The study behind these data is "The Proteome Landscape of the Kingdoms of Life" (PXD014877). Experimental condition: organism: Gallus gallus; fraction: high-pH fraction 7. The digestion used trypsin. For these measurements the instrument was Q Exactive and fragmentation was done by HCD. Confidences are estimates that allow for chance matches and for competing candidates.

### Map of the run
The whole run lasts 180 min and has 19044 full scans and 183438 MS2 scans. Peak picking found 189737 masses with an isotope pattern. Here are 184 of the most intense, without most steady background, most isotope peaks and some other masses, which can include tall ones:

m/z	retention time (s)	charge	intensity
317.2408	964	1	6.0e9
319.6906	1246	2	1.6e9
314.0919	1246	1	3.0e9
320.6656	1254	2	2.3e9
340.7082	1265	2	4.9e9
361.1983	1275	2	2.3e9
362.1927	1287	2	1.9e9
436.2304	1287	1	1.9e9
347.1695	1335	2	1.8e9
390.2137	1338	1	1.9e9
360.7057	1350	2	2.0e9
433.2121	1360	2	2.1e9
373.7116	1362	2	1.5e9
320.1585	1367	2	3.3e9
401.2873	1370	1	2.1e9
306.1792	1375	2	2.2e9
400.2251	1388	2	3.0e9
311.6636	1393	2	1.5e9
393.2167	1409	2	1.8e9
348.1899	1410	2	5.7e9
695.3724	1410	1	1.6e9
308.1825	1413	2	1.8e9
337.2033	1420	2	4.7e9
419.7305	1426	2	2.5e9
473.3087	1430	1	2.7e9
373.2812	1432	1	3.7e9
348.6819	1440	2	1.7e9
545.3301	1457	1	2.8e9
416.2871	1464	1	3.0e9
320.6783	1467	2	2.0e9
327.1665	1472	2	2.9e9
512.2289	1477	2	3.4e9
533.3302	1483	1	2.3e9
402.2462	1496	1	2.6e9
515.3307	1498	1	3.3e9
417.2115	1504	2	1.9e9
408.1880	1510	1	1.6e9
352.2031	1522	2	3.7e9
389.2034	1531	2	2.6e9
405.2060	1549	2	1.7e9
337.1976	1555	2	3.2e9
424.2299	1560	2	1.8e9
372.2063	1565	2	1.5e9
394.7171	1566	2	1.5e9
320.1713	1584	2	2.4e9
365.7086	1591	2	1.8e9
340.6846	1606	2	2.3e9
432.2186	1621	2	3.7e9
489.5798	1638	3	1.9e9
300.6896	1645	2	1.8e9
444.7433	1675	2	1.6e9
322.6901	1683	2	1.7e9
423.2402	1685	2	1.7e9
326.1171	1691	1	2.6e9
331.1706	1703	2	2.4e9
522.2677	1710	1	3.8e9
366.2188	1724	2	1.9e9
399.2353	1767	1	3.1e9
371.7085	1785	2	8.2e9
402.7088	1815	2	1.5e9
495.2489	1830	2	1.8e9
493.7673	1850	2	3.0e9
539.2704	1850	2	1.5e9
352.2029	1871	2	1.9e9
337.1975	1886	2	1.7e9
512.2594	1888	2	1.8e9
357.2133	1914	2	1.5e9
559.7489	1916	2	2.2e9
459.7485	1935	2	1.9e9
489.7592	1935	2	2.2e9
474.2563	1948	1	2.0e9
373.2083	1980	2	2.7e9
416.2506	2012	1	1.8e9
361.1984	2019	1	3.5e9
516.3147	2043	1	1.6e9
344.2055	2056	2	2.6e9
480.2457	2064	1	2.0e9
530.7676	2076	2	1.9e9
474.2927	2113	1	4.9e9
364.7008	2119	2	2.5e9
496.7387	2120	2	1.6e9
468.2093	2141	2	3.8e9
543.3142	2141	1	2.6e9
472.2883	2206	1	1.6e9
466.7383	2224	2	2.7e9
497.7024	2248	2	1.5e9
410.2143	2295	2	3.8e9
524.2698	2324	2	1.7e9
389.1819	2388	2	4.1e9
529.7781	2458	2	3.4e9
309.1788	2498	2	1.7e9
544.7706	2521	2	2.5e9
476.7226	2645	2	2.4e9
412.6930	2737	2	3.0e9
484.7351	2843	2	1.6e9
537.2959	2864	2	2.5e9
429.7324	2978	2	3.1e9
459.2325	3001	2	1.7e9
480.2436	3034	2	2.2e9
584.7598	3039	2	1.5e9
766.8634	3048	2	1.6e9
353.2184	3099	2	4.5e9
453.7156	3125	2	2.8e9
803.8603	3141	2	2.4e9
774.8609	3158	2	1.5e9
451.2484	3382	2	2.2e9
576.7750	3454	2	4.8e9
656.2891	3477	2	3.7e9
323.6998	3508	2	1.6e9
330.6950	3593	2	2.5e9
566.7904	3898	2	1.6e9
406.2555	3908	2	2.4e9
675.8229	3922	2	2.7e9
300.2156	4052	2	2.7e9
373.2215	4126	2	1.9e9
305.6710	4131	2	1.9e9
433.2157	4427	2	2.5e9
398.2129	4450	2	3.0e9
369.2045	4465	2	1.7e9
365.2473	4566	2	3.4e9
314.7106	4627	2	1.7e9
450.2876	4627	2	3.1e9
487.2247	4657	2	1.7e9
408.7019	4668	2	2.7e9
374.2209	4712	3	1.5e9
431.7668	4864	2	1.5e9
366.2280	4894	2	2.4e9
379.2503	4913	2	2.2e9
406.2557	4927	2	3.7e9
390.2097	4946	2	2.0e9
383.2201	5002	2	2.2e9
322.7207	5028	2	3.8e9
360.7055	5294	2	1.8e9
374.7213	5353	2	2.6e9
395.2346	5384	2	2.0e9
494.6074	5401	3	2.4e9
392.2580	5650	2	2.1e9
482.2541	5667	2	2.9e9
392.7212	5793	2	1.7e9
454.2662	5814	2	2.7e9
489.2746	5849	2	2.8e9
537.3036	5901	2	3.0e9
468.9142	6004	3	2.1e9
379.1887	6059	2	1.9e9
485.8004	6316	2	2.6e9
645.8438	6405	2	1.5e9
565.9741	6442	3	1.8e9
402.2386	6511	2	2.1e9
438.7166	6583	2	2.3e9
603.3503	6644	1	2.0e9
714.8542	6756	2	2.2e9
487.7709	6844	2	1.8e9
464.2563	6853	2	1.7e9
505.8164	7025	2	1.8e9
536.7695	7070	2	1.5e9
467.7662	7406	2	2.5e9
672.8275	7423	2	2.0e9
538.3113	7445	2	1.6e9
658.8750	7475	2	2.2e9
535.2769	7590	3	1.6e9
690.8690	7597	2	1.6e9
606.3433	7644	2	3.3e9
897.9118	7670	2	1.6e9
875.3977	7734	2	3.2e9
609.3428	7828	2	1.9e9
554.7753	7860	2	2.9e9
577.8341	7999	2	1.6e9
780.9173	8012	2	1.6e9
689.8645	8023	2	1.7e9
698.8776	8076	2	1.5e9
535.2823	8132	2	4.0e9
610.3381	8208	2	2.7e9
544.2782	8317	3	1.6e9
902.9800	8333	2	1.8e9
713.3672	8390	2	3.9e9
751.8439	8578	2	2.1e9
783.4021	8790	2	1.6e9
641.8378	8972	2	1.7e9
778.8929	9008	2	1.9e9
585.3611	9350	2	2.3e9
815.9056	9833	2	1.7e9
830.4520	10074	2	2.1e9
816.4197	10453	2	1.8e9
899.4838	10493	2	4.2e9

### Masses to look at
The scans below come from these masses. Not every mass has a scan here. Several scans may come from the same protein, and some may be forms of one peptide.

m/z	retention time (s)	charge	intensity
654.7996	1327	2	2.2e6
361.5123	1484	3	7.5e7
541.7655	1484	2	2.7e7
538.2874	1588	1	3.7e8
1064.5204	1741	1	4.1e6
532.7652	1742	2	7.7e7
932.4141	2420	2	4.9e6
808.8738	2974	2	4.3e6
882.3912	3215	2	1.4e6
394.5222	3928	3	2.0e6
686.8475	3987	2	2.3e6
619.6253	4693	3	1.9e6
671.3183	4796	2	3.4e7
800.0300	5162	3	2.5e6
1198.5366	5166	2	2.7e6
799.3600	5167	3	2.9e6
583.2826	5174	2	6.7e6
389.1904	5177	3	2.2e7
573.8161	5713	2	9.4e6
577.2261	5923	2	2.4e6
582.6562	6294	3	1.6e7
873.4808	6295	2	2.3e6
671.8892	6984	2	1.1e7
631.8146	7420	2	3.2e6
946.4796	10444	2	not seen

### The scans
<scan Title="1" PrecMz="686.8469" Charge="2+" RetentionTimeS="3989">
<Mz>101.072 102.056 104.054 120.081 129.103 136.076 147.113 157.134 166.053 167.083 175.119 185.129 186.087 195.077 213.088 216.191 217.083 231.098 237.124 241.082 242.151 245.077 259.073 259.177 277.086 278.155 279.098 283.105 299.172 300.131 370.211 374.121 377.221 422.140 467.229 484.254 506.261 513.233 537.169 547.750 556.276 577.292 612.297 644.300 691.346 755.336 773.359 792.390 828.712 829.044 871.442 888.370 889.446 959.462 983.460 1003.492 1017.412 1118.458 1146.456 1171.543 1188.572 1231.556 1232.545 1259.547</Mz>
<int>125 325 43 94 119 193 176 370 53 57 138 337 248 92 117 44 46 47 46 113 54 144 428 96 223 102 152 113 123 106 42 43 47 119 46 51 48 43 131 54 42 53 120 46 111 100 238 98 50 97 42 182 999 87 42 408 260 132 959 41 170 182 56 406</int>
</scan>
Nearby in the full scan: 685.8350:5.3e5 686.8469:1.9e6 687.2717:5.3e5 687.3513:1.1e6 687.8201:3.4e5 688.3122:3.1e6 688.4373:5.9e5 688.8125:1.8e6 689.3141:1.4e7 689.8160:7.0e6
Assigned peaks: y_1 +K = 147.113, y_2 +M = 278.155, y_3 +V = 377.221, y_4 +E = 506.261, y_6 +NA = 691.346, y_7 +T = 792.390, y_8 +P = 889.446, y_9 +N = 1003.492, y_11 +GQ = 1188.572, b_2 +AL = 185.129, b_3 +G = 242.151, b_4 +Q = 370.211, b_5 +N = 484.254, y_1-H2O = 129.103, y_8-H2O = 871.442, y_11-NH3 = 1171.543, b_5-NH3 = 467.229, a_2 = 157.134, internal LGQ = 299.172, internal GQN = 300.131, internal PTNAE = 513.233, internal PTNAEV = 612.297, Imm-Q = 101.072, Imm-E = 102.056, Imm-M = 104.054
Peptide matches:
1. ALGQNPTNAEVMK	confident, 99%
From: Myosin light polypeptide 6 (MYL6, P02607)

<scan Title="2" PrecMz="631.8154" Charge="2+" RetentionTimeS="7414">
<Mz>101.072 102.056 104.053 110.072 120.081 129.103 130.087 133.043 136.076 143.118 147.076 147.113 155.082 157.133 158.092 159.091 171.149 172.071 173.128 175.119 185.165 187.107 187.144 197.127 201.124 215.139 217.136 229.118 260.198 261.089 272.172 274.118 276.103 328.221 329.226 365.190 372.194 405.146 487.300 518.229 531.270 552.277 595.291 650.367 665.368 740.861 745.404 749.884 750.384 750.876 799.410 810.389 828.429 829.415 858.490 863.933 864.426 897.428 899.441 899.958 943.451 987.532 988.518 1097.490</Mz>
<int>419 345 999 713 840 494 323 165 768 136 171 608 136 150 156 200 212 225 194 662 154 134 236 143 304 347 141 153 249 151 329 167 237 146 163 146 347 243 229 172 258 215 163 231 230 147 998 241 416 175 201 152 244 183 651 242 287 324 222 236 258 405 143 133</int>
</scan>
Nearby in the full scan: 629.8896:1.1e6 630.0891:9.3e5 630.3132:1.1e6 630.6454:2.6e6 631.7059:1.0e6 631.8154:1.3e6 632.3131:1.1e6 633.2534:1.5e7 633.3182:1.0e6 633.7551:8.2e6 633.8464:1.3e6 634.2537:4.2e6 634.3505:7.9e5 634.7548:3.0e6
Assigned peaks: y_1 +R = 175.119, y_2 +P = 272.172, y_4 +C(cam)V = 531.270, y_6 +LT = 745.404, y_7 +L = 858.490, y_8 +E = 987.532, b_3 +SGM = 276.103, b_4 +E = 405.146, b_5 +L = 518.229, y_1-NH3 = 158.092, internal LLT = 328.221, Imm-E = 102.056, Imm-M = 104.053, Imm-C(cam) = 133.043
Peptide matches:
1. SGMELLTC(cam)VPR	confident, 99%
From: Xaa-Pro dipeptidase (PEPD, A0A8V1A490)

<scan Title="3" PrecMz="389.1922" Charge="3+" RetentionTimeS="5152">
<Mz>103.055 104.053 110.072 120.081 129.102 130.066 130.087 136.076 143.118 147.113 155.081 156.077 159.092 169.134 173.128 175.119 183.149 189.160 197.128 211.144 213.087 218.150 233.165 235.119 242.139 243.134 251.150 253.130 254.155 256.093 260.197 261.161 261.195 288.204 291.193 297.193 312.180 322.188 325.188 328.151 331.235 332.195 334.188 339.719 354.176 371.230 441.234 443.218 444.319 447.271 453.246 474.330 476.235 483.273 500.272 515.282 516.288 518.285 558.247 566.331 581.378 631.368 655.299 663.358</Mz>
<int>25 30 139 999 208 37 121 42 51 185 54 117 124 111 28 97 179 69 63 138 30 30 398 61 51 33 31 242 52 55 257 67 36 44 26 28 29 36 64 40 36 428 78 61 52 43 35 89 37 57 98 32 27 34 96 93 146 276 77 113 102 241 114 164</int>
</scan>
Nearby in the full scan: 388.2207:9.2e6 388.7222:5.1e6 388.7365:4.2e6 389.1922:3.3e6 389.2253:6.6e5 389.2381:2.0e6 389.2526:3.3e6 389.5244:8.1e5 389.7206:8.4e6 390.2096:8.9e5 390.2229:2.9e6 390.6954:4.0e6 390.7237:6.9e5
Assigned peaks: y_1 +R = 175.119, y_2 +H = 312.180, y_3 +M = 443.218, y_4 +D = 558.247, y_5 +P = 655.299, y_5 2+ = 328.151, b_2 +PG = 155.081, b_3 +V = 254.155, b_4 +A = 325.188, a_4 = 297.193, Imm-M = 104.053, Imm-H = 110.072, Imm-W = 159.092
Peptide matches:
1. PGVAWPDMHR	fairly confident, 90%
From: Xaa-Pro dipeptidase (PEPD, A0A8V1A490)

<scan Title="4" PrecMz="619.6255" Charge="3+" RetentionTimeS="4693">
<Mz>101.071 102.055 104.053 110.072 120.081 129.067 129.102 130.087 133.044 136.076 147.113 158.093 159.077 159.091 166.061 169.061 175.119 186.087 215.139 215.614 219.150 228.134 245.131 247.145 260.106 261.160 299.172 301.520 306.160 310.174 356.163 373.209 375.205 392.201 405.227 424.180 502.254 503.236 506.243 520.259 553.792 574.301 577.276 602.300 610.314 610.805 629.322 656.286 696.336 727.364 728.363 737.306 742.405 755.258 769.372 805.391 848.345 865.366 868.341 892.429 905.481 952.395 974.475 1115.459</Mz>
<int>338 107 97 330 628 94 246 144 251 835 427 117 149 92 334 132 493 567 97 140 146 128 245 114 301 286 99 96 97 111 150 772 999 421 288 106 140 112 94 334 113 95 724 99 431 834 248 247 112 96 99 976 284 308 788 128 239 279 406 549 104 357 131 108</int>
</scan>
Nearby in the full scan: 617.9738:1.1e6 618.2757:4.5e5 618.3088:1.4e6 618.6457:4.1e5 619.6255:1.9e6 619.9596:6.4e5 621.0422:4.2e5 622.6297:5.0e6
Assigned peaks: y_1 +R = 175.119, y_2 +M = 306.160, y_3 +V = 405.227, y_4 +D = 520.259, y_5 +G = 577.276, y_6 +C(cam) = 737.306, y_7 +Q = 865.366, y_8 +S = 952.395, y_9 +Y = 1115.459, b_2 +TG = 159.077, b_6 = 629.322, b_7 +L = 742.405, b_8 +Y = 905.481, y_1-NH3 = 158.093, y_7-NH3 = 848.345, y_7-H2O 2+ = 424.180, Imm-Q = 101.071, Imm-M = 104.053, Imm-C(cam) = 133.044, Imm-Y = 136.076
Peptide matches:
1. TGDGK(cam)ILYSQC(cam)GDVMR	tentative, 55%
2. (cam)-TGDGKILYSQC(cam)GDVMR	doubtful, 15%
Positional isomers that this scan does not fully resolve.
From: Myosin light polypeptide 6 (MYL6, P02607), if the peptide is right

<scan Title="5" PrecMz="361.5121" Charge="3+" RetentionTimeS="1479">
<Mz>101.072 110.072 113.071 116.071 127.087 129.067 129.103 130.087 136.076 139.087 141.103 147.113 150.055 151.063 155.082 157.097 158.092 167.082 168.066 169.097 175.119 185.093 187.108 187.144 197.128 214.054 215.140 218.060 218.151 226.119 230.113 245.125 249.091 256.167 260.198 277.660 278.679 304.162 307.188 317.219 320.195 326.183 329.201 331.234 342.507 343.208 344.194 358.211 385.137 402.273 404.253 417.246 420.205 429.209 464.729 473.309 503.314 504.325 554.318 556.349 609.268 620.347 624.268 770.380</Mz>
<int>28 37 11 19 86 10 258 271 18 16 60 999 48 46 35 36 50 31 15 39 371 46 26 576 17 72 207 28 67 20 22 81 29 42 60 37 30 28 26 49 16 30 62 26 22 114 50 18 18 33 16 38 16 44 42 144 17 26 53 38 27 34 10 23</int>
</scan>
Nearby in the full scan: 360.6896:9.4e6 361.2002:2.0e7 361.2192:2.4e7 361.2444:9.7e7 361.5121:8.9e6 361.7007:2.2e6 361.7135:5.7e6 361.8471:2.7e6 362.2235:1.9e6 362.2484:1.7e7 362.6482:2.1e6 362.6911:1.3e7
Assigned peaks: y_1 +R = 175.119, y_2 +E = 304.162, y_3 +L = 417.246, y_4 2+ +H = 277.660, y_6 +SE = 770.380, y_7 2+ +S = 429.209, y_8 2+ +A = 464.729, y_9 3+ +P = 342.507, b_2 +GP = 155.082, b_3 +A = 226.119, y_1-NH3 = 158.092, y_7-H2O 2+ = 420.205, a_2 = 127.087, Imm-H = 110.072
Peptide matches:
1. GPASSEHLER	confident, 99%
From: Vesicle transport through interaction with t-SNAREs homolog 1B (VTI1B, E1BUX5)

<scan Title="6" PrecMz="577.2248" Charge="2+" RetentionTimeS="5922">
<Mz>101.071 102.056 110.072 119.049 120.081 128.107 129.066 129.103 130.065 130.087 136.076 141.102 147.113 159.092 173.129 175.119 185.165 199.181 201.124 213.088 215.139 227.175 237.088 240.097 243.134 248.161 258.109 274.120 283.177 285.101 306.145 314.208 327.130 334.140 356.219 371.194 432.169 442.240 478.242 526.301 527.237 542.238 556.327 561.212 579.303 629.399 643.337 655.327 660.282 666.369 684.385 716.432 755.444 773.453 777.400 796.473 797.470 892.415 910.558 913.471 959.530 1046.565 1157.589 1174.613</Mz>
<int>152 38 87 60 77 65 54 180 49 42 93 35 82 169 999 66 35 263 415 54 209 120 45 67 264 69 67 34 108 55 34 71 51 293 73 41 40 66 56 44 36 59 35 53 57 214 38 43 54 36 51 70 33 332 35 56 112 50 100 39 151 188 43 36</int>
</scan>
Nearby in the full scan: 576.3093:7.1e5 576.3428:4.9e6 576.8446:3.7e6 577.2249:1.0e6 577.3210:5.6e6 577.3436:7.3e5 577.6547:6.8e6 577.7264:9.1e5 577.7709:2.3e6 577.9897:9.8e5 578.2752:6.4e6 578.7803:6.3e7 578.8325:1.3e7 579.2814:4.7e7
Assigned peaks: no ion series assigned
Peptide matches: no peptide assigned

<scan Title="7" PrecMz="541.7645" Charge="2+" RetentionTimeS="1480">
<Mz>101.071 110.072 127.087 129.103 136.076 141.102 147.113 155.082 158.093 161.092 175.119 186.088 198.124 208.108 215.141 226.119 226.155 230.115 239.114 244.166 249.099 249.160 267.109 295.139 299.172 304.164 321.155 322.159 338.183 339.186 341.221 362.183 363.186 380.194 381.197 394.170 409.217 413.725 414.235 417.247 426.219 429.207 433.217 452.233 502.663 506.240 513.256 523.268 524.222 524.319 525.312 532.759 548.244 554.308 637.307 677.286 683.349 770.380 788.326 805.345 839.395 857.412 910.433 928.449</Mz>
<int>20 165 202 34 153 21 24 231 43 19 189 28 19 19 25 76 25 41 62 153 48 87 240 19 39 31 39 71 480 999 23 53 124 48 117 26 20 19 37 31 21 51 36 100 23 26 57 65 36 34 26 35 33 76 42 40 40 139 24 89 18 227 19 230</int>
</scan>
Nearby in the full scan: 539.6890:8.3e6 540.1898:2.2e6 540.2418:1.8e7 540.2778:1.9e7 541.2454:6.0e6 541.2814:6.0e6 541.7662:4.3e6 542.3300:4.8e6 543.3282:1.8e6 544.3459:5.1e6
Same neutral mass as scan 5, at another charge and at about the same time. Recurring here: scan 5's b_2, b_3, y_1, y_2, y_3, y_6 and y_7 2+.
Assigned peaks: y_1 +R = 175.119, y_2 +E = 304.164, y_3 +L = 417.247, y_4 +H = 554.308, y_5 +E = 683.349, y_6 +S = 770.380, y_7 +S = 857.412, y_7 2+ = 429.207, y_8 +A = 928.449, y_9 2+ +P = 513.256, b_2 +GP = 155.082, b_3 +A = 226.119, y_1-NH3 = 158.093, y_7-H2O = 839.395, y_8-H2O = 910.433, b_3-H2O = 208.108, b_4-H2O = 295.139, a_2 = 127.087, a_3 = 198.124, prec-H2O 2+ = 532.759, internal EHL-H2O = 362.183, internal EHL = 380.194, Imm-H = 110.072
Peptide matches:
1. GPASSEHLER	confident, 99%
From: Vesicle transport through interaction with t-SNAREs homolog 1B (VTI1B, E1BUX5)

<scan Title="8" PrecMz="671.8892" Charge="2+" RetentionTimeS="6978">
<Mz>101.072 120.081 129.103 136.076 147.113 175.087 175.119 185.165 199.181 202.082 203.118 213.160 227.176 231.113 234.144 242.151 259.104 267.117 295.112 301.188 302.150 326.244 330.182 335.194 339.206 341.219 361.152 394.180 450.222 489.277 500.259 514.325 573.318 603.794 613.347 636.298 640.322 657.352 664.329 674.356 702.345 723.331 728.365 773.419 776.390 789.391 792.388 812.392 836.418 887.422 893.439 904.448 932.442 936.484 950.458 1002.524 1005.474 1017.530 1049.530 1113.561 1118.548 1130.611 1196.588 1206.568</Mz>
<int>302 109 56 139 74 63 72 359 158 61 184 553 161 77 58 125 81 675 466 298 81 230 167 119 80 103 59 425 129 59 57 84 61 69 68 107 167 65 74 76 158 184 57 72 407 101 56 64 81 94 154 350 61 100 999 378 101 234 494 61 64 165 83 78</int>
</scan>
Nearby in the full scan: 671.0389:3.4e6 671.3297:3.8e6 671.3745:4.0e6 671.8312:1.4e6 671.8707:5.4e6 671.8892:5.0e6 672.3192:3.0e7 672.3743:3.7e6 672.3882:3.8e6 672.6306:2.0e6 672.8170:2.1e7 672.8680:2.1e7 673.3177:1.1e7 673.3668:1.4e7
Assigned peaks: y_1 +R = 175.119, y_4 +SLN = 489.277, y_7 +GTE = 776.390, y_8 +Q = 904.448, y_9 +L = 1017.530, y_10 +L = 1130.611, b_2 +VL = 213.160, b_3 +L = 326.244, y_6-NH3 = 702.345, y_8-NH3 = 887.422, y_9-H2O 2+ = 500.259, y_11-H2O 2+ = 613.347, a_2 = 185.165, Imm-Q = 101.072
Peptide matches:
1. VLLLQGTESLNR	confident, 99%
From: Vesicle transport through interaction with t-SNAREs homolog 1B (VTI1B, E1BUX5)
Probable second peptide in the scan: M(ox)FVGGLSWDTSK (2+, m/z 672.32): y_1 = 147.113, y_2 = 234.144, b_2 = 295.112, y_3 = 335.194, b_3 = 394.180, y_4 = 450.222, y_5 = 636.298, y_6 = 723.331, y_7 = 836.418, y_8 = 893.439, y_9 = 950.458, y_10 = 1049.530, y_11 = 1196.588

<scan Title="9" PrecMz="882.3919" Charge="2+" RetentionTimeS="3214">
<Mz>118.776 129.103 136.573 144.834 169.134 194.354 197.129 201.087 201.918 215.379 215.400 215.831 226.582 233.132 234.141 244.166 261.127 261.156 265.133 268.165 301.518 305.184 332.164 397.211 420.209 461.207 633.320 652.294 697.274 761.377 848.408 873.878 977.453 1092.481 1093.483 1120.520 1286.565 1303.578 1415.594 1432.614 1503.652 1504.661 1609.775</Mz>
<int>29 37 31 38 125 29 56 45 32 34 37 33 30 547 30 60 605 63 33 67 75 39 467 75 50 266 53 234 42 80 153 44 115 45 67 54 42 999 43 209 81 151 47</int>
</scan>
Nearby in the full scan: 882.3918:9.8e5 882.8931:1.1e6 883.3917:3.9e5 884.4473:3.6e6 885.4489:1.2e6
Assigned peaks: y_2 +SK = 234.141, y_3 +A = 305.184, y_4 +D = 420.209, y_6 +NV = 633.320, y_8 +GA = 761.377, y_9 +S = 848.408, y_10 +E = 977.453, y_11 +D = 1092.481, y_13 +PN = 1303.578, y_13 2+ = 652.294, y_14 +E = 1432.614, y_15 +A = 1503.652, b_2 +M(ox)L = 261.127, b_3 +A = 332.164, b_4 +E = 461.207, y_1-H2O = 129.103, y_13-NH3 = 1286.565, y_14-NH3 = 1415.594, b_2-CH4SO = 197.129, b_3-CH4SO = 268.165, b_4-CH4SO = 397.211, a_2 = 233.132, prec-NH3 2+ = 873.878, internal AE = 201.087
Peptide matches:
1. M(ox)LAEPNDESGANVDASK	confident, 99%
From: Ubiquitin-conjugating enzyme E2 G2 (UBE2G2, P60604, Homo sapiens)

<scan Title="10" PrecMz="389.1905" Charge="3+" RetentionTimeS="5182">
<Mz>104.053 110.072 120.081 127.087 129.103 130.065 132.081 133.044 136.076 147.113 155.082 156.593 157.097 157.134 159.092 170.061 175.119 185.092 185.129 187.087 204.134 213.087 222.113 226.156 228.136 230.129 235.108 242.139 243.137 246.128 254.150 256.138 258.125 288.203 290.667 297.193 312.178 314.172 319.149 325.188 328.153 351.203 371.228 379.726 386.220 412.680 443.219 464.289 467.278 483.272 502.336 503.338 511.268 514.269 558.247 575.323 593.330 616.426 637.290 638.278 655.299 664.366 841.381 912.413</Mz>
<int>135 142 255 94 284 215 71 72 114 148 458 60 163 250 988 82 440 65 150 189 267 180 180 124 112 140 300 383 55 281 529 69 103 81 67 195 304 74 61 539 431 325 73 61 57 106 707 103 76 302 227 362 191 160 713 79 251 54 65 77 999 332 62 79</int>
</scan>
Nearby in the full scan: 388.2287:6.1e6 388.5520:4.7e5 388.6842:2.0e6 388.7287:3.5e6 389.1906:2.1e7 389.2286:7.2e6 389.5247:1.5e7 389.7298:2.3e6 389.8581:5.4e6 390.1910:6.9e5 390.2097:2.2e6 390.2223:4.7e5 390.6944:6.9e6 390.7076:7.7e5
The same precursor as scan 3. Recurring here: that scan's b_3, b_4, y_1, y_2, y_3, y_4, y_5 and y_5 2+.
Assigned peaks: y_1 +R = 175.119, y_2 +H = 312.178, y_2 2+ = 156.593, y_3 +M = 443.219, y_3 2+ = 222.113, y_4 +D = 558.247, y_5 +P = 655.299, y_5 2+ = 328.153, y_6 +W = 841.381, y_7 +A = 912.413, b_2 +PG = 155.082, b_3 +V = 254.150, b_4 +A = 325.188, b_5 +W = 511.268, y_5-H2O = 637.290, y_5-NH3 = 638.278, y_5-H2O 2+ = 319.149, y_6-NH3 2+ = 412.680, a_2 = 127.087, a_3 = 226.156, a_4 = 297.193, a_5 = 483.272, internal GV-CO = 129.103, internal GV = 157.097, internal PD-CO = 185.092, internal PD = 213.087, internal GVA = 228.136, internal AW-CO = 230.129, internal AW = 258.125, Imm-M = 104.053, Imm-H = 110.072, Imm-W = 159.092
Peptide matches:
1. PGVAWPDMHR	confident, 99%
From: Xaa-Pro dipeptidase (PEPD, A0A8V1A490)

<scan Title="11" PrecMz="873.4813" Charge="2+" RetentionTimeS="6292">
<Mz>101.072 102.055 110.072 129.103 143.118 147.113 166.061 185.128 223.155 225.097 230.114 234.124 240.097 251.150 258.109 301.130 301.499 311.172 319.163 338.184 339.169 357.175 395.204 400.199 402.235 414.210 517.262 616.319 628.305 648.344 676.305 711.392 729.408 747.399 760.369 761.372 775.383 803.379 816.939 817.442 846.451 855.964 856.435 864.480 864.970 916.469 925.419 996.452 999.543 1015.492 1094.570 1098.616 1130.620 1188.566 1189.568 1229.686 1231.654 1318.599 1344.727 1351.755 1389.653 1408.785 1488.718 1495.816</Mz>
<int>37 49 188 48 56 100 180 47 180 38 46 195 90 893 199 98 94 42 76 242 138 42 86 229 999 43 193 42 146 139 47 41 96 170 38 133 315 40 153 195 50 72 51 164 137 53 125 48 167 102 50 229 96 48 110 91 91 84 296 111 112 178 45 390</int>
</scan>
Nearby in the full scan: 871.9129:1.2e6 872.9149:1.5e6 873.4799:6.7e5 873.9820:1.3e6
Assigned peaks: y_1 +K = 147.113, y_4 +PSA = 402.235, y_5 +D = 517.262, y_6 +V = 616.319, y_7 +L = 729.408, y_10 +GNV = 999.543, y_11 +V = 1098.616, y_14 +PGV = 1351.755, y_15 +G = 1408.785, y_16 +S = 1495.816, y_17 2+ +H = 816.939, b_2 +LH = 251.150, b_3 +S = 338.184, b_4 +G = 395.204, b_7 +PGV = 648.344, b_12 = 1130.620, b_13 +V = 1229.686, b_14 +D = 1344.727, y_1-H2O = 129.103, y_7-H2O = 711.392, a_2 = 223.155, prec-H2O 2+ = 864.480, prec-NH3 2+ = 864.970, internal HS = 225.097, internal GPGV = 311.172, Imm-H = 110.072, y_17 2+ M+1 = 817.442
Peptide matches:
1. LHSGPGVVGNVLVDPSAK	confident, 99%
From: mannose-1-phosphate guanylyltransferase (GMPPB, A0A8V1ACT2)

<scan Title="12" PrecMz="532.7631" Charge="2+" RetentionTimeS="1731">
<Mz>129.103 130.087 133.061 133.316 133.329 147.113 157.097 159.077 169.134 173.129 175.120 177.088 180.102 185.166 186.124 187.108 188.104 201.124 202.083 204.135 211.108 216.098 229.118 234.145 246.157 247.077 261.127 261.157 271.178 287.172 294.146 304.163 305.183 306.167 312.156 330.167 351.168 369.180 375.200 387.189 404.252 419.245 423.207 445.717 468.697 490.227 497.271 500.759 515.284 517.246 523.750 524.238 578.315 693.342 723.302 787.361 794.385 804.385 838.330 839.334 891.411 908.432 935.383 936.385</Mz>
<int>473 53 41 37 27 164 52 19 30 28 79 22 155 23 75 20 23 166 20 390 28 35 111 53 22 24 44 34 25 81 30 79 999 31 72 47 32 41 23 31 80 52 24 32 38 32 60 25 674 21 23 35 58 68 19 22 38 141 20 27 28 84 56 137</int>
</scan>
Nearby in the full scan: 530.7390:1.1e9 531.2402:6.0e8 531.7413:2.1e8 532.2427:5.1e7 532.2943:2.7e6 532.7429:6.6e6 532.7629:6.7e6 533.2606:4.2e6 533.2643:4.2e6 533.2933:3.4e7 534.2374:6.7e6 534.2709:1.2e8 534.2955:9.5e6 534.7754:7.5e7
Assigned peaks: y_1 +K = 147.113, y_2 +S = 234.145, y_6 = 578.315, y_7 +D = 693.342, y_8 +T = 794.385, y_9 +N = 908.432, b_2 +GV = 157.097, y_1-NH3 = 130.087, y_9-NH3 = 891.411, y_9-H2O 2+ = 445.717, a_2 = 129.103
Peptide matches:
1. GVNTDSGSISK	fairly confident, 90%
From: Xaa-Pro dipeptidase (PEPD, A0A8V1A490)

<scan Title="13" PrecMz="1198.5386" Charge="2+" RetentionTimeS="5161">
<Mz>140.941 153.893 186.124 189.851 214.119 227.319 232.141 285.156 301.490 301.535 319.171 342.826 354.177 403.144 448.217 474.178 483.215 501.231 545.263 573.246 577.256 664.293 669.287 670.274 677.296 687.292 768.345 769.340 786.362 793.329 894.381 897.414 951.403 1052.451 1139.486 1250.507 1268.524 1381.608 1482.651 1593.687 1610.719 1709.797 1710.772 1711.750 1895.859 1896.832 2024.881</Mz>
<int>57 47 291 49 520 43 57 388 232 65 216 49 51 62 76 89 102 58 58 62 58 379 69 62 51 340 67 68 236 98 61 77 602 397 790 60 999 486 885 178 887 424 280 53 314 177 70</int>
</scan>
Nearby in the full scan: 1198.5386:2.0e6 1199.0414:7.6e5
Assigned peaks: y_2 +GR = 232.141, y_3 +S = 319.171, y_4 +E = 448.217, y_5 +E = 577.256, y_6 +S = 664.293, y_7 +E = 793.329, y_8 +T = 894.381, y_9 +G = 951.403, y_10 +T = 1052.451, y_11 +S = 1139.486, y_12 +E = 1268.524, y_13 +L = 1381.608, y_14 +T = 1482.651, y_15 +Q = 1610.719, y_16 +V = 1709.797, y_18 +GE = 1895.859, y_19 +E = 2024.881, b_2 +NV = 214.119, b_3 +A = 285.156, b_5 +SE = 501.231, b_7 +GE = 687.292, b_8 +V = 786.362, y_12-H2O = 1250.507, y_15-NH3 = 1593.687, b_4-H2O = 354.177, b_5-H2O = 483.215, b_7-H2O = 669.287, b_7-NH3 = 670.274, b_8-H2O = 768.345, b_8-NH3 = 769.340, a_2 = 186.124, internal SEGE = 403.144
Peptide matches:
1. NVASEGEVQTLESTGTESEESGR	confident, 99%
From: Zinc finger transcription factor Trps1 (TRPS1, A0A8V0Y0P5)

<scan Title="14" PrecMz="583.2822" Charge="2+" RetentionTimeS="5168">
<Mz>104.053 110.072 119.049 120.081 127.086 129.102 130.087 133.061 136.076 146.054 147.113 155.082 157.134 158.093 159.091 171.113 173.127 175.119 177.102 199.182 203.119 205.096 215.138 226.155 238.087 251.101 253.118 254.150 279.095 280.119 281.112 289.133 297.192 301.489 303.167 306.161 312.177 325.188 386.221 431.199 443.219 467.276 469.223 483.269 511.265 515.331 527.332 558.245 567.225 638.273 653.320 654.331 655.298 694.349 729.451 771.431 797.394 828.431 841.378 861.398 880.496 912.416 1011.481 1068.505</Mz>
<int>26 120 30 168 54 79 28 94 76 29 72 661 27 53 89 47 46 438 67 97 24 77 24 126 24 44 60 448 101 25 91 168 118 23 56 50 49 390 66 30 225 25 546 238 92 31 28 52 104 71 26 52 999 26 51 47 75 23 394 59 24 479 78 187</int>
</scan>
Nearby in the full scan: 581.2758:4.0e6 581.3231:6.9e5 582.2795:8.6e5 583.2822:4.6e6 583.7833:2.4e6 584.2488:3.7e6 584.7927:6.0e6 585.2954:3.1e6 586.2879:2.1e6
Same neutral mass as scan 10, in a different charge state and at about the same time. Recurring here: scan 10's b_5, y_1, y_2, y_3, y_4, y_5, y_6 and y_7.
Assigned peaks: y_1 +R = 175.119, y_2 +H = 312.177, y_3 +M = 443.219, y_4 +D = 558.245, y_5 +P = 655.298, y_6 +W = 841.378, y_7 +A = 912.416, y_8 +V = 1011.481, y_9 +G = 1068.505, b_2 +PG = 155.082, b_3 +V = 254.150, b_4 +A = 325.188, b_5 +W = 511.265, y_1-NH3 = 158.093, y_5-NH3 = 638.273, a_2 = 127.086, a_3 = 226.155, a_4 = 297.192, a_5 = 483.269, internal VA = 171.113, Imm-M = 104.053, Imm-H = 110.072, Imm-W = 159.091
Peptide matches:
1. PGVAWPDMHR	confident, 99%
From: Xaa-Pro dipeptidase (PEPD, A0A8V1A490)

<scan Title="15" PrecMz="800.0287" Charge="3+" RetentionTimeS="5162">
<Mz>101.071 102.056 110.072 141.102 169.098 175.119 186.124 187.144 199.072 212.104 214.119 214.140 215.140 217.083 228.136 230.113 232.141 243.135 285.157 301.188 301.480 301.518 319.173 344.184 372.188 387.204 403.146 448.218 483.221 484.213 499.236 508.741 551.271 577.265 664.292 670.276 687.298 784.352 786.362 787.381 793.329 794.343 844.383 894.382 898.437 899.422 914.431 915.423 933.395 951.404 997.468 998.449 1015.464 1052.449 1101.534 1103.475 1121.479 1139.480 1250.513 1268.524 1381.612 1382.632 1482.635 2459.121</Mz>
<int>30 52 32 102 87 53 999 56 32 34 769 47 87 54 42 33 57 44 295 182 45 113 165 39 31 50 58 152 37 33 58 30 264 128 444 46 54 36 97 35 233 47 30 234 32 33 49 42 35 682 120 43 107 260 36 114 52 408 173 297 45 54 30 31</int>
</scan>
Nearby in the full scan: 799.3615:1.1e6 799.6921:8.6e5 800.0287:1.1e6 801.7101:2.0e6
Assigned peaks: y_1 +R = 175.119, y_2 +G = 232.141, y_3 +S = 319.173, y_4 +E = 448.218, y_5 +E = 577.265, y_6 +S = 664.292, y_7 +E = 793.329, y_8 +T = 894.382, y_9 +G = 951.404, y_10 +T = 1052.449, y_11 +S = 1139.480, y_12 +E = 1268.524, y_13 +L = 1381.612, b_2 +NV = 214.119, b_3 +A = 285.157, b_4 +S = 372.188, b_7 +EGE = 687.298, b_8 +V = 786.362, b_9 +Q = 914.431, b_10 +T = 1015.464, y_9-H2O = 933.395, y_11-H2O = 1121.479, y_12-H2O = 1250.513, b_5-H2O = 483.221, b_7-NH3 = 670.276, b_10-H2O = 997.468, b_10-NH3 = 998.449, a_2 = 186.124, internal TL-CO = 187.144, internal SE-H2O = 199.072, internal QT-H2O = 212.104, internal TL = 215.140, internal SE = 217.083, internal VQ = 228.136, internal QT = 230.113, internal LE = 243.135, internal TLE = 344.184, internal SEGE = 403.146, Imm-Q = 101.071, Imm-E = 102.056
Peptide matches:
1. NVASEGEVQTLESTGTESEESGR picked at isotope +2	confident, 99%
From: Zinc finger transcription factor Trps1 (TRPS1, A0A8V0Y0P5)

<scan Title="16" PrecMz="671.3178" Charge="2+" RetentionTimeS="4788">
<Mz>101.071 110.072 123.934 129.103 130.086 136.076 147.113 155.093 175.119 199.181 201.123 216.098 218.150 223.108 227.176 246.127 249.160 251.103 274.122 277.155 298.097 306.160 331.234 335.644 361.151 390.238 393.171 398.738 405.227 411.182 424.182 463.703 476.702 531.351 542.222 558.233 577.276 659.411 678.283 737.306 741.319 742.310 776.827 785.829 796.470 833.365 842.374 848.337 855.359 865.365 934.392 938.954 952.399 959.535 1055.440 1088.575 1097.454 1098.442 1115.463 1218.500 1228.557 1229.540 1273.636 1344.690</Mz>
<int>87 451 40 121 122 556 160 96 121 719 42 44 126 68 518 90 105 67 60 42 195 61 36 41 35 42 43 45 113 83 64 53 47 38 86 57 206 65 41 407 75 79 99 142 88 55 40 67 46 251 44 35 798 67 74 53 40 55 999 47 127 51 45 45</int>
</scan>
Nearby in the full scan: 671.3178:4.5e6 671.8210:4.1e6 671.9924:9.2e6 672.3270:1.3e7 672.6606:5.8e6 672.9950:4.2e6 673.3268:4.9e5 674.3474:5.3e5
Assigned peaks: y_1 +R = 175.119, y_2 +M = 306.160, y_3 +V = 405.227, y_5 +GD = 577.276, y_6 +C(cam) = 737.306, y_7 +Q = 865.365, y_8 +S = 952.399, y_8 2+ = 476.702, y_9 +Y = 1115.463, y_9 2+ = 558.233, b_2 +IL = 227.176, b_3 +Y = 390.238, y_7-NH3 = 848.337, y_7-H2O 2+ = 424.182, y_8-H2O = 934.392, y_9-H2O = 1097.454, y_9-NH3 = 1098.442, a_2 = 199.181, internal SQ = 216.098, internal YS-CO = 223.108, internal LY-CO = 249.160, internal YS = 251.103, internal LY = 277.155, Imm-Q = 101.071, Imm-Y = 136.076
Peptide matches:
1. ILYSQC(cam)GDVMR	confident, 99%
From: Myosin light polypeptide 6 (MYL6, P02607) (or a close relative)

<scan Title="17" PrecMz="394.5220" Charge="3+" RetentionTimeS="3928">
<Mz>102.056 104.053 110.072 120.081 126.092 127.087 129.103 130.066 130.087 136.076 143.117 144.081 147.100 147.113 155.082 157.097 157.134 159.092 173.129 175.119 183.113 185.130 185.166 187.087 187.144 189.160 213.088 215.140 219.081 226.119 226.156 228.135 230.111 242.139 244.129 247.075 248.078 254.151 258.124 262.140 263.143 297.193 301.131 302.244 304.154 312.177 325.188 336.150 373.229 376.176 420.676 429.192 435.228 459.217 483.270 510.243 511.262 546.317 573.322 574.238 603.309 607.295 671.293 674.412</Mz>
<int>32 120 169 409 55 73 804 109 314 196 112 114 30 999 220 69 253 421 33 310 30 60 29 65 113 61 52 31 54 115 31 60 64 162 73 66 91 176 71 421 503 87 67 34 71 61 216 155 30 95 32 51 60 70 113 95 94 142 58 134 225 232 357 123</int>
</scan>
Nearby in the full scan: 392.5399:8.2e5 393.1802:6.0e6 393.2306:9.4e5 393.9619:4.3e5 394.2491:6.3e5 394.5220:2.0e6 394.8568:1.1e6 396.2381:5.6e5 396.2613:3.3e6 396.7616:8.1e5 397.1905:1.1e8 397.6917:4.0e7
Relative to scan 3, this peptide measures about 15.99 Da heavier. The peaks in common include that scan's b_2, b_3, b_4, y_1 and y_2. Shifted by that mass, divided by the ion's charge: that scan's y_3 to 459.217, y_4 to 574.238, y_5 to 671.293, y_5 2+ to 336.150.
Assigned peaks: y_1 +R = 175.119, y_2 +H = 312.177, y_3 +M(ox) = 459.217, y_3 2+ = 230.111, y_4 +D = 574.238, y_5 +P = 671.293, y_5 2+ = 336.150, y_6 2+ +W = 429.192, b_2 +PG = 155.082, b_3 +V = 254.151, b_4 +A = 325.188, b_5 +W = 511.262, y_4-CH4SO = 510.243, y_5-CH4SO = 607.295, y_5-CH4SO 2+ = 304.154, y_6-NH3 2+ = 420.676, a_2 = 127.087, a_3 = 226.156, a_4 = 297.193, a_5 = 483.270, internal GVA = 228.135, Imm-M = 104.053, Imm-H = 110.072, Imm-W = 159.092
Peptide matches:
1. PGVAWPDM(ox)HR	confident, 99%
From: Xaa-Pro dipeptidase (PEPD, A0A8V1A490)

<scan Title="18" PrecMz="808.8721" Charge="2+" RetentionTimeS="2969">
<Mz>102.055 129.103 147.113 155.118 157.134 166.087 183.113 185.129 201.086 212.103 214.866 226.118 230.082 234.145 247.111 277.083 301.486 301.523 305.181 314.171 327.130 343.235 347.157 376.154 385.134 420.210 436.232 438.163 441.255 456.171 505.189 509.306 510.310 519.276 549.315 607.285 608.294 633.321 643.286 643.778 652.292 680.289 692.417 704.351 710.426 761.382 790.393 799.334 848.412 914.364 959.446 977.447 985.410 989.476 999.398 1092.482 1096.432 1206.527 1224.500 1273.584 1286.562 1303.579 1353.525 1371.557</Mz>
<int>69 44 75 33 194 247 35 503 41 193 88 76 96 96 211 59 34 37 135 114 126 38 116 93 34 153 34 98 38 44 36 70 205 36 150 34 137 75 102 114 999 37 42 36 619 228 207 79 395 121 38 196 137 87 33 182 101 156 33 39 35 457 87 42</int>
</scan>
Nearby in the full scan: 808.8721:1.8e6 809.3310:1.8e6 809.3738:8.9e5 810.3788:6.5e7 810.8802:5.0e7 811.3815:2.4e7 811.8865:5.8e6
Against scan 9, the neutral mass is about 147.04 Da lighter. The peaks in common include that scan's y_4, y_6, y_8, y_9, y_10, y_11, y_13 and y_13 2+. Shifted by that mass: that scan's b_3 to 185.129 (b_2 here), b_4 to 314.171 (b_3 here).
Assigned peaks: y_1 +K = 147.113, y_2 +S = 234.145, y_3 +A = 305.181, y_4 +D = 420.210, y_5 +V = 519.276, y_6 +N = 633.321, y_7 +A = 704.351, y_8 +G = 761.382, y_9 +S = 848.412, y_10 +E = 977.447, y_11 +D = 1092.482, y_12 +N = 1206.527, y_13 +P = 1303.579, y_13 2+ = 652.292, b_2 +LA = 185.129, b_3 +E = 314.171, y_1-H2O = 129.103, y_10-H2O = 959.446, y_13-NH3 = 1286.562, y_13-H2O 2+ = 643.286, y_13-NH3 2+ = 643.778, a_2 = 157.134, internal AE = 201.086, internal PN = 212.103, internal PND = 327.130, internal EPND = 456.171, Imm-E = 102.055
Peptide matches:
1. LAEPNDESGANVDASK	confident, 99%
From: Ubiquitin-conjugating enzyme E2 G2 (UBE2G2, P60604, Homo sapiens)

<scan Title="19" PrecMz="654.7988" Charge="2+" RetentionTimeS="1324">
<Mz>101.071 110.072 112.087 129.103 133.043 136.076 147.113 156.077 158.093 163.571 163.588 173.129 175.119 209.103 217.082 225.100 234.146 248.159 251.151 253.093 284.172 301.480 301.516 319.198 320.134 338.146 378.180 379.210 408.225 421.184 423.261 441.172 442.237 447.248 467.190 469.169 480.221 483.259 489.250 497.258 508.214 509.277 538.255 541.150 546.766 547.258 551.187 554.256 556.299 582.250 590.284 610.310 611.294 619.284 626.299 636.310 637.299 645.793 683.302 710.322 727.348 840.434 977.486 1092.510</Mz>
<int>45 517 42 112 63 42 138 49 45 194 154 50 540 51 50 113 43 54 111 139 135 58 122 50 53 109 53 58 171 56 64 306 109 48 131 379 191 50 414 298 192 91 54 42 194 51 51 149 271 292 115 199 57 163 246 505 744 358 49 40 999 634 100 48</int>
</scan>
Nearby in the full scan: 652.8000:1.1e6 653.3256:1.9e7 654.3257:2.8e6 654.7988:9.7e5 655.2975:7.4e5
Assigned peaks: y_1 +R = 175.119, y_4 +GHQ = 497.258, y_5 +E = 626.299, y_6 +T = 727.348, y_7 +L = 840.434, y_8 +H = 977.486, y_8 2+ = 489.250, y_9 +D = 1092.510, y_9 2+ = 546.766, b_2 +SE = 217.082, b_4 +DH = 469.169, b_5 +L = 582.250, b_6 +T = 683.302, y_1-NH3 = 158.093, y_6-NH3 = 710.322, y_9-NH3 2+ = 538.255, a_4 = 441.172, a_5 = 554.256, prec-H2O 2+ = 645.793, internal DH-CO = 225.100, internal HL = 251.151, internal DH = 253.093, Imm-Q = 101.071, Imm-H = 110.072, Imm-R-NH3 = 112.087
Peptide matches:
1. SEDHLTEGHQR	confident, 99%
From: Zinc finger transcription factor Trps1 (TRPS1, A0A8V0Y0P5)

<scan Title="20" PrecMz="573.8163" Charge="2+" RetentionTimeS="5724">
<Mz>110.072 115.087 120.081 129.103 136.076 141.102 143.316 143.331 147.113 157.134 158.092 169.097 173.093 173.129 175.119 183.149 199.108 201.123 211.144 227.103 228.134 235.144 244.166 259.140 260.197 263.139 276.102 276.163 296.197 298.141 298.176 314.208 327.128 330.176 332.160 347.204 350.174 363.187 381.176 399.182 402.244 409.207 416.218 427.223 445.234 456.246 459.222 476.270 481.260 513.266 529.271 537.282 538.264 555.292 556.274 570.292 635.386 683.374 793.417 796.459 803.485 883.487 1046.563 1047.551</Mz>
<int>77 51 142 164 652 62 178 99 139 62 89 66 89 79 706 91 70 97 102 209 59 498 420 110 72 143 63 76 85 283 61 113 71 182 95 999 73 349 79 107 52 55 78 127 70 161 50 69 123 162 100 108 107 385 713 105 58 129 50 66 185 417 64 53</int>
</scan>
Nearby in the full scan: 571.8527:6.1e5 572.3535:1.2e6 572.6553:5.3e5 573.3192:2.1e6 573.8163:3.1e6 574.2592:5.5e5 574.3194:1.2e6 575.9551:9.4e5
Assigned peaks: y_1 +K = 147.113, y_2 +P = 244.166, y_4 +PD = 456.246, y_5 +N = 570.292, y_6 +I = 683.374, y_7 +L = 796.459, y_8 +S = 883.487, y_9 +Y = 1046.563, b_2 +VY = 263.139, b_3 +S = 350.174, y_1-H2O = 129.103, b_3-H2O = 332.160, a_2 = 235.144, internal SLI-H2O = 296.197, internal SLI = 314.208, internal NPD = 327.128, Imm-Y = 136.076
Peptide matches:
1. VYSLINPDPK picked at isotope +1	confident, 99%
From: Zinc finger transcription factor Trps1 (TRPS1, A0A8V0Y0P5)

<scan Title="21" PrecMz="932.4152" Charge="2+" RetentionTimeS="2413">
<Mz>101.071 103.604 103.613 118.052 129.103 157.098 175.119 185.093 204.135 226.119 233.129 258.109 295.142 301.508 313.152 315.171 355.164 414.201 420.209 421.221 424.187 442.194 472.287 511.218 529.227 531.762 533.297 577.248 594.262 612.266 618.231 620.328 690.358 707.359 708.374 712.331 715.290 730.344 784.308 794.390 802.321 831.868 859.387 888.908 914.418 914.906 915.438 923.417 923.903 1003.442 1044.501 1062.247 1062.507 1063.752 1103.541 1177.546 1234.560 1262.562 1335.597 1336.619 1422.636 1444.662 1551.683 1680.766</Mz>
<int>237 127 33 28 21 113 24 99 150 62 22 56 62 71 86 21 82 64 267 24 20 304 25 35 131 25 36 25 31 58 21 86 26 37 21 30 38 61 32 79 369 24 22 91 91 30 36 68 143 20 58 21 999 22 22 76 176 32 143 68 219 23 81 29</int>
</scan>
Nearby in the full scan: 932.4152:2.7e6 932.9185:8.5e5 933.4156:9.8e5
Assigned peaks: y_2 +GK = 204.135, y_4 +SE = 420.209, y_5 +I = 533.297, y_6 +S = 620.328, y_7 +S = 707.359, y_8 +S = 794.390, y_11 +PGN = 1062.507, y_11 2+ = 531.762, y_12 +D = 1177.546, y_13 +G = 1234.560, y_14 +T = 1335.597, y_15 +S = 1422.636, y_16 +E = 1551.683, y_18 2+ +PQ = 888.908, b_2 +SP = 185.093, b_3 +Q = 313.152, b_4 +E = 442.194, b_5 +S = 529.227, b_8 +TGD = 802.321, y_1-H2O = 129.103, y_3-H2O = 315.171, y_11-H2O = 1044.501, y_17-NH3 2+ = 831.868, b_3-H2O = 295.142, b_4-H2O = 424.187, b_5-H2O = 511.218, b_6-H2O = 612.266, b_8-H2O = 784.308, a_2 = 157.098, a_4 = 414.201, prec-H2O 2+ = 923.417, prec-NH3 2+ = 923.903, internal PQ = 226.119, internal QE = 258.109, internal PQE = 355.164, Imm-Q = 101.071
Peptide matches:
1. SPQESTGDPGNSSSISEGK	confident, 99%
From: Zinc finger transcription factor Trps1 (TRPS1, A0A8V0Y0P5)

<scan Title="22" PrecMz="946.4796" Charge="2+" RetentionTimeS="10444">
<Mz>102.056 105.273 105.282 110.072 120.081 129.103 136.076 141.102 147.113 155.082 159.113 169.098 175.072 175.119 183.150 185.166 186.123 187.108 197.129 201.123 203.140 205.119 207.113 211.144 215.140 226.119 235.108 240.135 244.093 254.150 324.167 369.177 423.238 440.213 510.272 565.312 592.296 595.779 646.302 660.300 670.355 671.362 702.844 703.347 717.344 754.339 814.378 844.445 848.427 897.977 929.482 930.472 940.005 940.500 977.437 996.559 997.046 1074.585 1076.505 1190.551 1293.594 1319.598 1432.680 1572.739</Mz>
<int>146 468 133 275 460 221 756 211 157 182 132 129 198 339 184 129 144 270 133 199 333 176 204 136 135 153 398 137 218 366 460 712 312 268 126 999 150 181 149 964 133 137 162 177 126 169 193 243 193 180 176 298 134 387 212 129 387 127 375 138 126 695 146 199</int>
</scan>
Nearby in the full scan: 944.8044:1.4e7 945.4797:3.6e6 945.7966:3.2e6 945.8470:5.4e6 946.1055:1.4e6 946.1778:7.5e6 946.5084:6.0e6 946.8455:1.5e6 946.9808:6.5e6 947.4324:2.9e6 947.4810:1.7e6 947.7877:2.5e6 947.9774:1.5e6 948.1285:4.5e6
Assigned peaks: y_2 +LA = 203.140, b_2 +YA = 235.108, b_7 = 814.378, b_8 +Y = 977.437, b_9 +V = 1076.505, b_10 +N = 1190.551, b_10 2+ = 595.779, b_11 +E = 1319.598, b_11 2+ = 660.300, b_12 +I = 1432.680, b_14-H2O = 1572.739, a_2 = 207.113, Imm-E = 102.056, Imm-H = 110.072, Imm-Y = 136.076
Peptide matches:
1. YAVDEVHYVNEIASVLA	confident, 99%
From: Xaa-Pro dipeptidase (PEPD, A0A8V1A490)

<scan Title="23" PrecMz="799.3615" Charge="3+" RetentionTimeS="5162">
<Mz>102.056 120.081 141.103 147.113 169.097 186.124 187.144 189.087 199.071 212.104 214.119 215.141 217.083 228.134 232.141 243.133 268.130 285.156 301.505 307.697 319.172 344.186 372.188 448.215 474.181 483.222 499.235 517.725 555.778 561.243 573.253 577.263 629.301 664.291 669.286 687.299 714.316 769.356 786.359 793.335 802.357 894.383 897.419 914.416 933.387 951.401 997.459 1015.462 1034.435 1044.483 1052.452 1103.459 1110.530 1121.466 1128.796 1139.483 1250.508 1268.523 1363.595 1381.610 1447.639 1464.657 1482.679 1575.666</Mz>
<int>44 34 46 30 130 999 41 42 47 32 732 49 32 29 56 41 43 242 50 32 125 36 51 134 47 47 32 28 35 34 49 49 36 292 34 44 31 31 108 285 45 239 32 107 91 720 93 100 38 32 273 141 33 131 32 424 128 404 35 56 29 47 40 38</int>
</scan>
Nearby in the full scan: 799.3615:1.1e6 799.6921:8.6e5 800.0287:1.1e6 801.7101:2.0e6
Same neutral mass as scan 13, at another charge and at about the same time. The peaks in common include that scan's y_6, y_7, y_8, y_9, y_10, y_11, y_12 and y_13.
Assigned peaks: y_2 +GR = 232.141, y_3 +S = 319.172, y_4 +E = 448.215, y_5 +E = 577.263, y_6 +S = 664.291, y_7 +E = 793.335, y_8 +T = 894.383, y_9 +G = 951.401, y_10 +T = 1052.452, y_11 +S = 1139.483, y_12 +E = 1268.523, y_13 +L = 1381.610, b_2 +NV = 214.119, b_3 +A = 285.156, b_4 +S = 372.188, b_7 +EGE = 687.299, b_8 +V = 786.359, b_9 +Q = 914.416, b_10 +T = 1015.462, y_9-H2O = 933.387, y_10-H2O = 1034.435, y_10-H2O 2+ = 517.725, y_11-H2O = 1121.466, y_11-H2O 2+ = 561.243, y_12-H2O = 1250.508, y_13-H2O = 1363.595, y_14-H2O = 1464.657, b_3-NH3 = 268.130, b_5-H2O = 483.222, b_7-H2O = 669.286, b_10-H2O = 997.459, a_2 = 186.124, internal TL-CO = 187.144, internal ST = 189.087, internal SE-H2O = 199.071, internal TL = 215.141, internal SE = 217.083, internal VQ = 228.134, internal LE = 243.133, Imm-E = 102.056
Peptide matches:
1. NVASEGEVQTLESTGTESEESGR	confident, 99%
From: Zinc finger transcription factor Trps1 (TRPS1, A0A8V0Y0P5)

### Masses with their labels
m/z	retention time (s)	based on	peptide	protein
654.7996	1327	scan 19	SEDHLTEGHQR	TRPS1
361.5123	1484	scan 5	GPASSEHLER	VTI1B
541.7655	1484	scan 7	GPASSEHLER	VTI1B
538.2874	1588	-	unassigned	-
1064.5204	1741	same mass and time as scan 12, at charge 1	GVNTDSGSISK	PEPD
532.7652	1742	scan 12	GVNTDSGSISK	PEPD
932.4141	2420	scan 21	SPQESTGDPGNSSSISEGK	TRPS1
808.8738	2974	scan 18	LAEPNDESGANVDASK	UBE2G2
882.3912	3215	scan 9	M(ox)LAEPNDESGANVDASK	UBE2G2
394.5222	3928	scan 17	PGVAWPDM(ox)HR	PEPD
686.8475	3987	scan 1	ALGQNPTNAEVMK	MYL6
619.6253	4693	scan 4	TGDGK(cam)ILYSQC(cam)GDVMR (uncertain)	MYL6, if the peptide is right
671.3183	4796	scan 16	ILYSQC(cam)GDVMR	MYL6 (or a close relative)
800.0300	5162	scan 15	NVASEGEVQTLESTGTESEESGR picked at isotope +2	TRPS1
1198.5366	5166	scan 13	NVASEGEVQTLESTGTESEESGR	TRPS1
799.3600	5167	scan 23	NVASEGEVQTLESTGTESEESGR	TRPS1
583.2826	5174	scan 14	PGVAWPDMHR	PEPD
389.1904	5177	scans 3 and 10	PGVAWPDMHR	PEPD
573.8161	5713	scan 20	VYSLINPDPK picked at isotope +1	TRPS1
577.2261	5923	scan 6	unassigned	-
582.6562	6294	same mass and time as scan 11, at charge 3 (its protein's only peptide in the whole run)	LHSGPGVVGNVLVDPSAK	GMPPB (rests on one peptide)
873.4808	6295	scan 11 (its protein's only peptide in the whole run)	LHSGPGVVGNVLVDPSAK	GMPPB (rests on one peptide)
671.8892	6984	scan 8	VLLLQGTESLNR	VTI1B
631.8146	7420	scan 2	SGMELLTC(cam)VPR	PEPD
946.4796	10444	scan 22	YAVDEVHYVNEIASVLA	PEPD

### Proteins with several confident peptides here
- Scans 1 and 16: 2 peptides of Myosin light polypeptide 6 (MYL6, P02607). These scans cover residues 27-50 of its 151 residues. 1 of the peptides could also come from a close relative. Scan 4 may belong here too.
- Scans 2, 3, 10, 12, 14, 17 and 22: 4 peptides of Xaa-Pro dipeptidase (PEPD, A0A8V1A490). These scans cover residues 384-400, 412-422, 585-594 and 723-733 of its 760 residues.
- Scans 5, 7 and 8: 2 peptides of Vesicle transport through interaction with t-SNAREs homolog 1B (VTI1B, E1BUX5). These scans cover residues 5-14 and 130-141 of its 232 residues.
- Scans 9 and 18: 2 peptides of Ubiquitin-conjugating enzyme E2 G2 (UBE2G2, P60604, Homo sapiens). These scans cover residues 126-142 of its 165 residues.
- Scans 13, 15, 19, 20, 21 and 23: 4 peptides of Zinc finger transcription factor Trps1 (TRPS1, A0A8V0Y0P5). These scans cover residues 24-46, 758-767, 1017-1027 and 1074-1092 of its 1314 residues.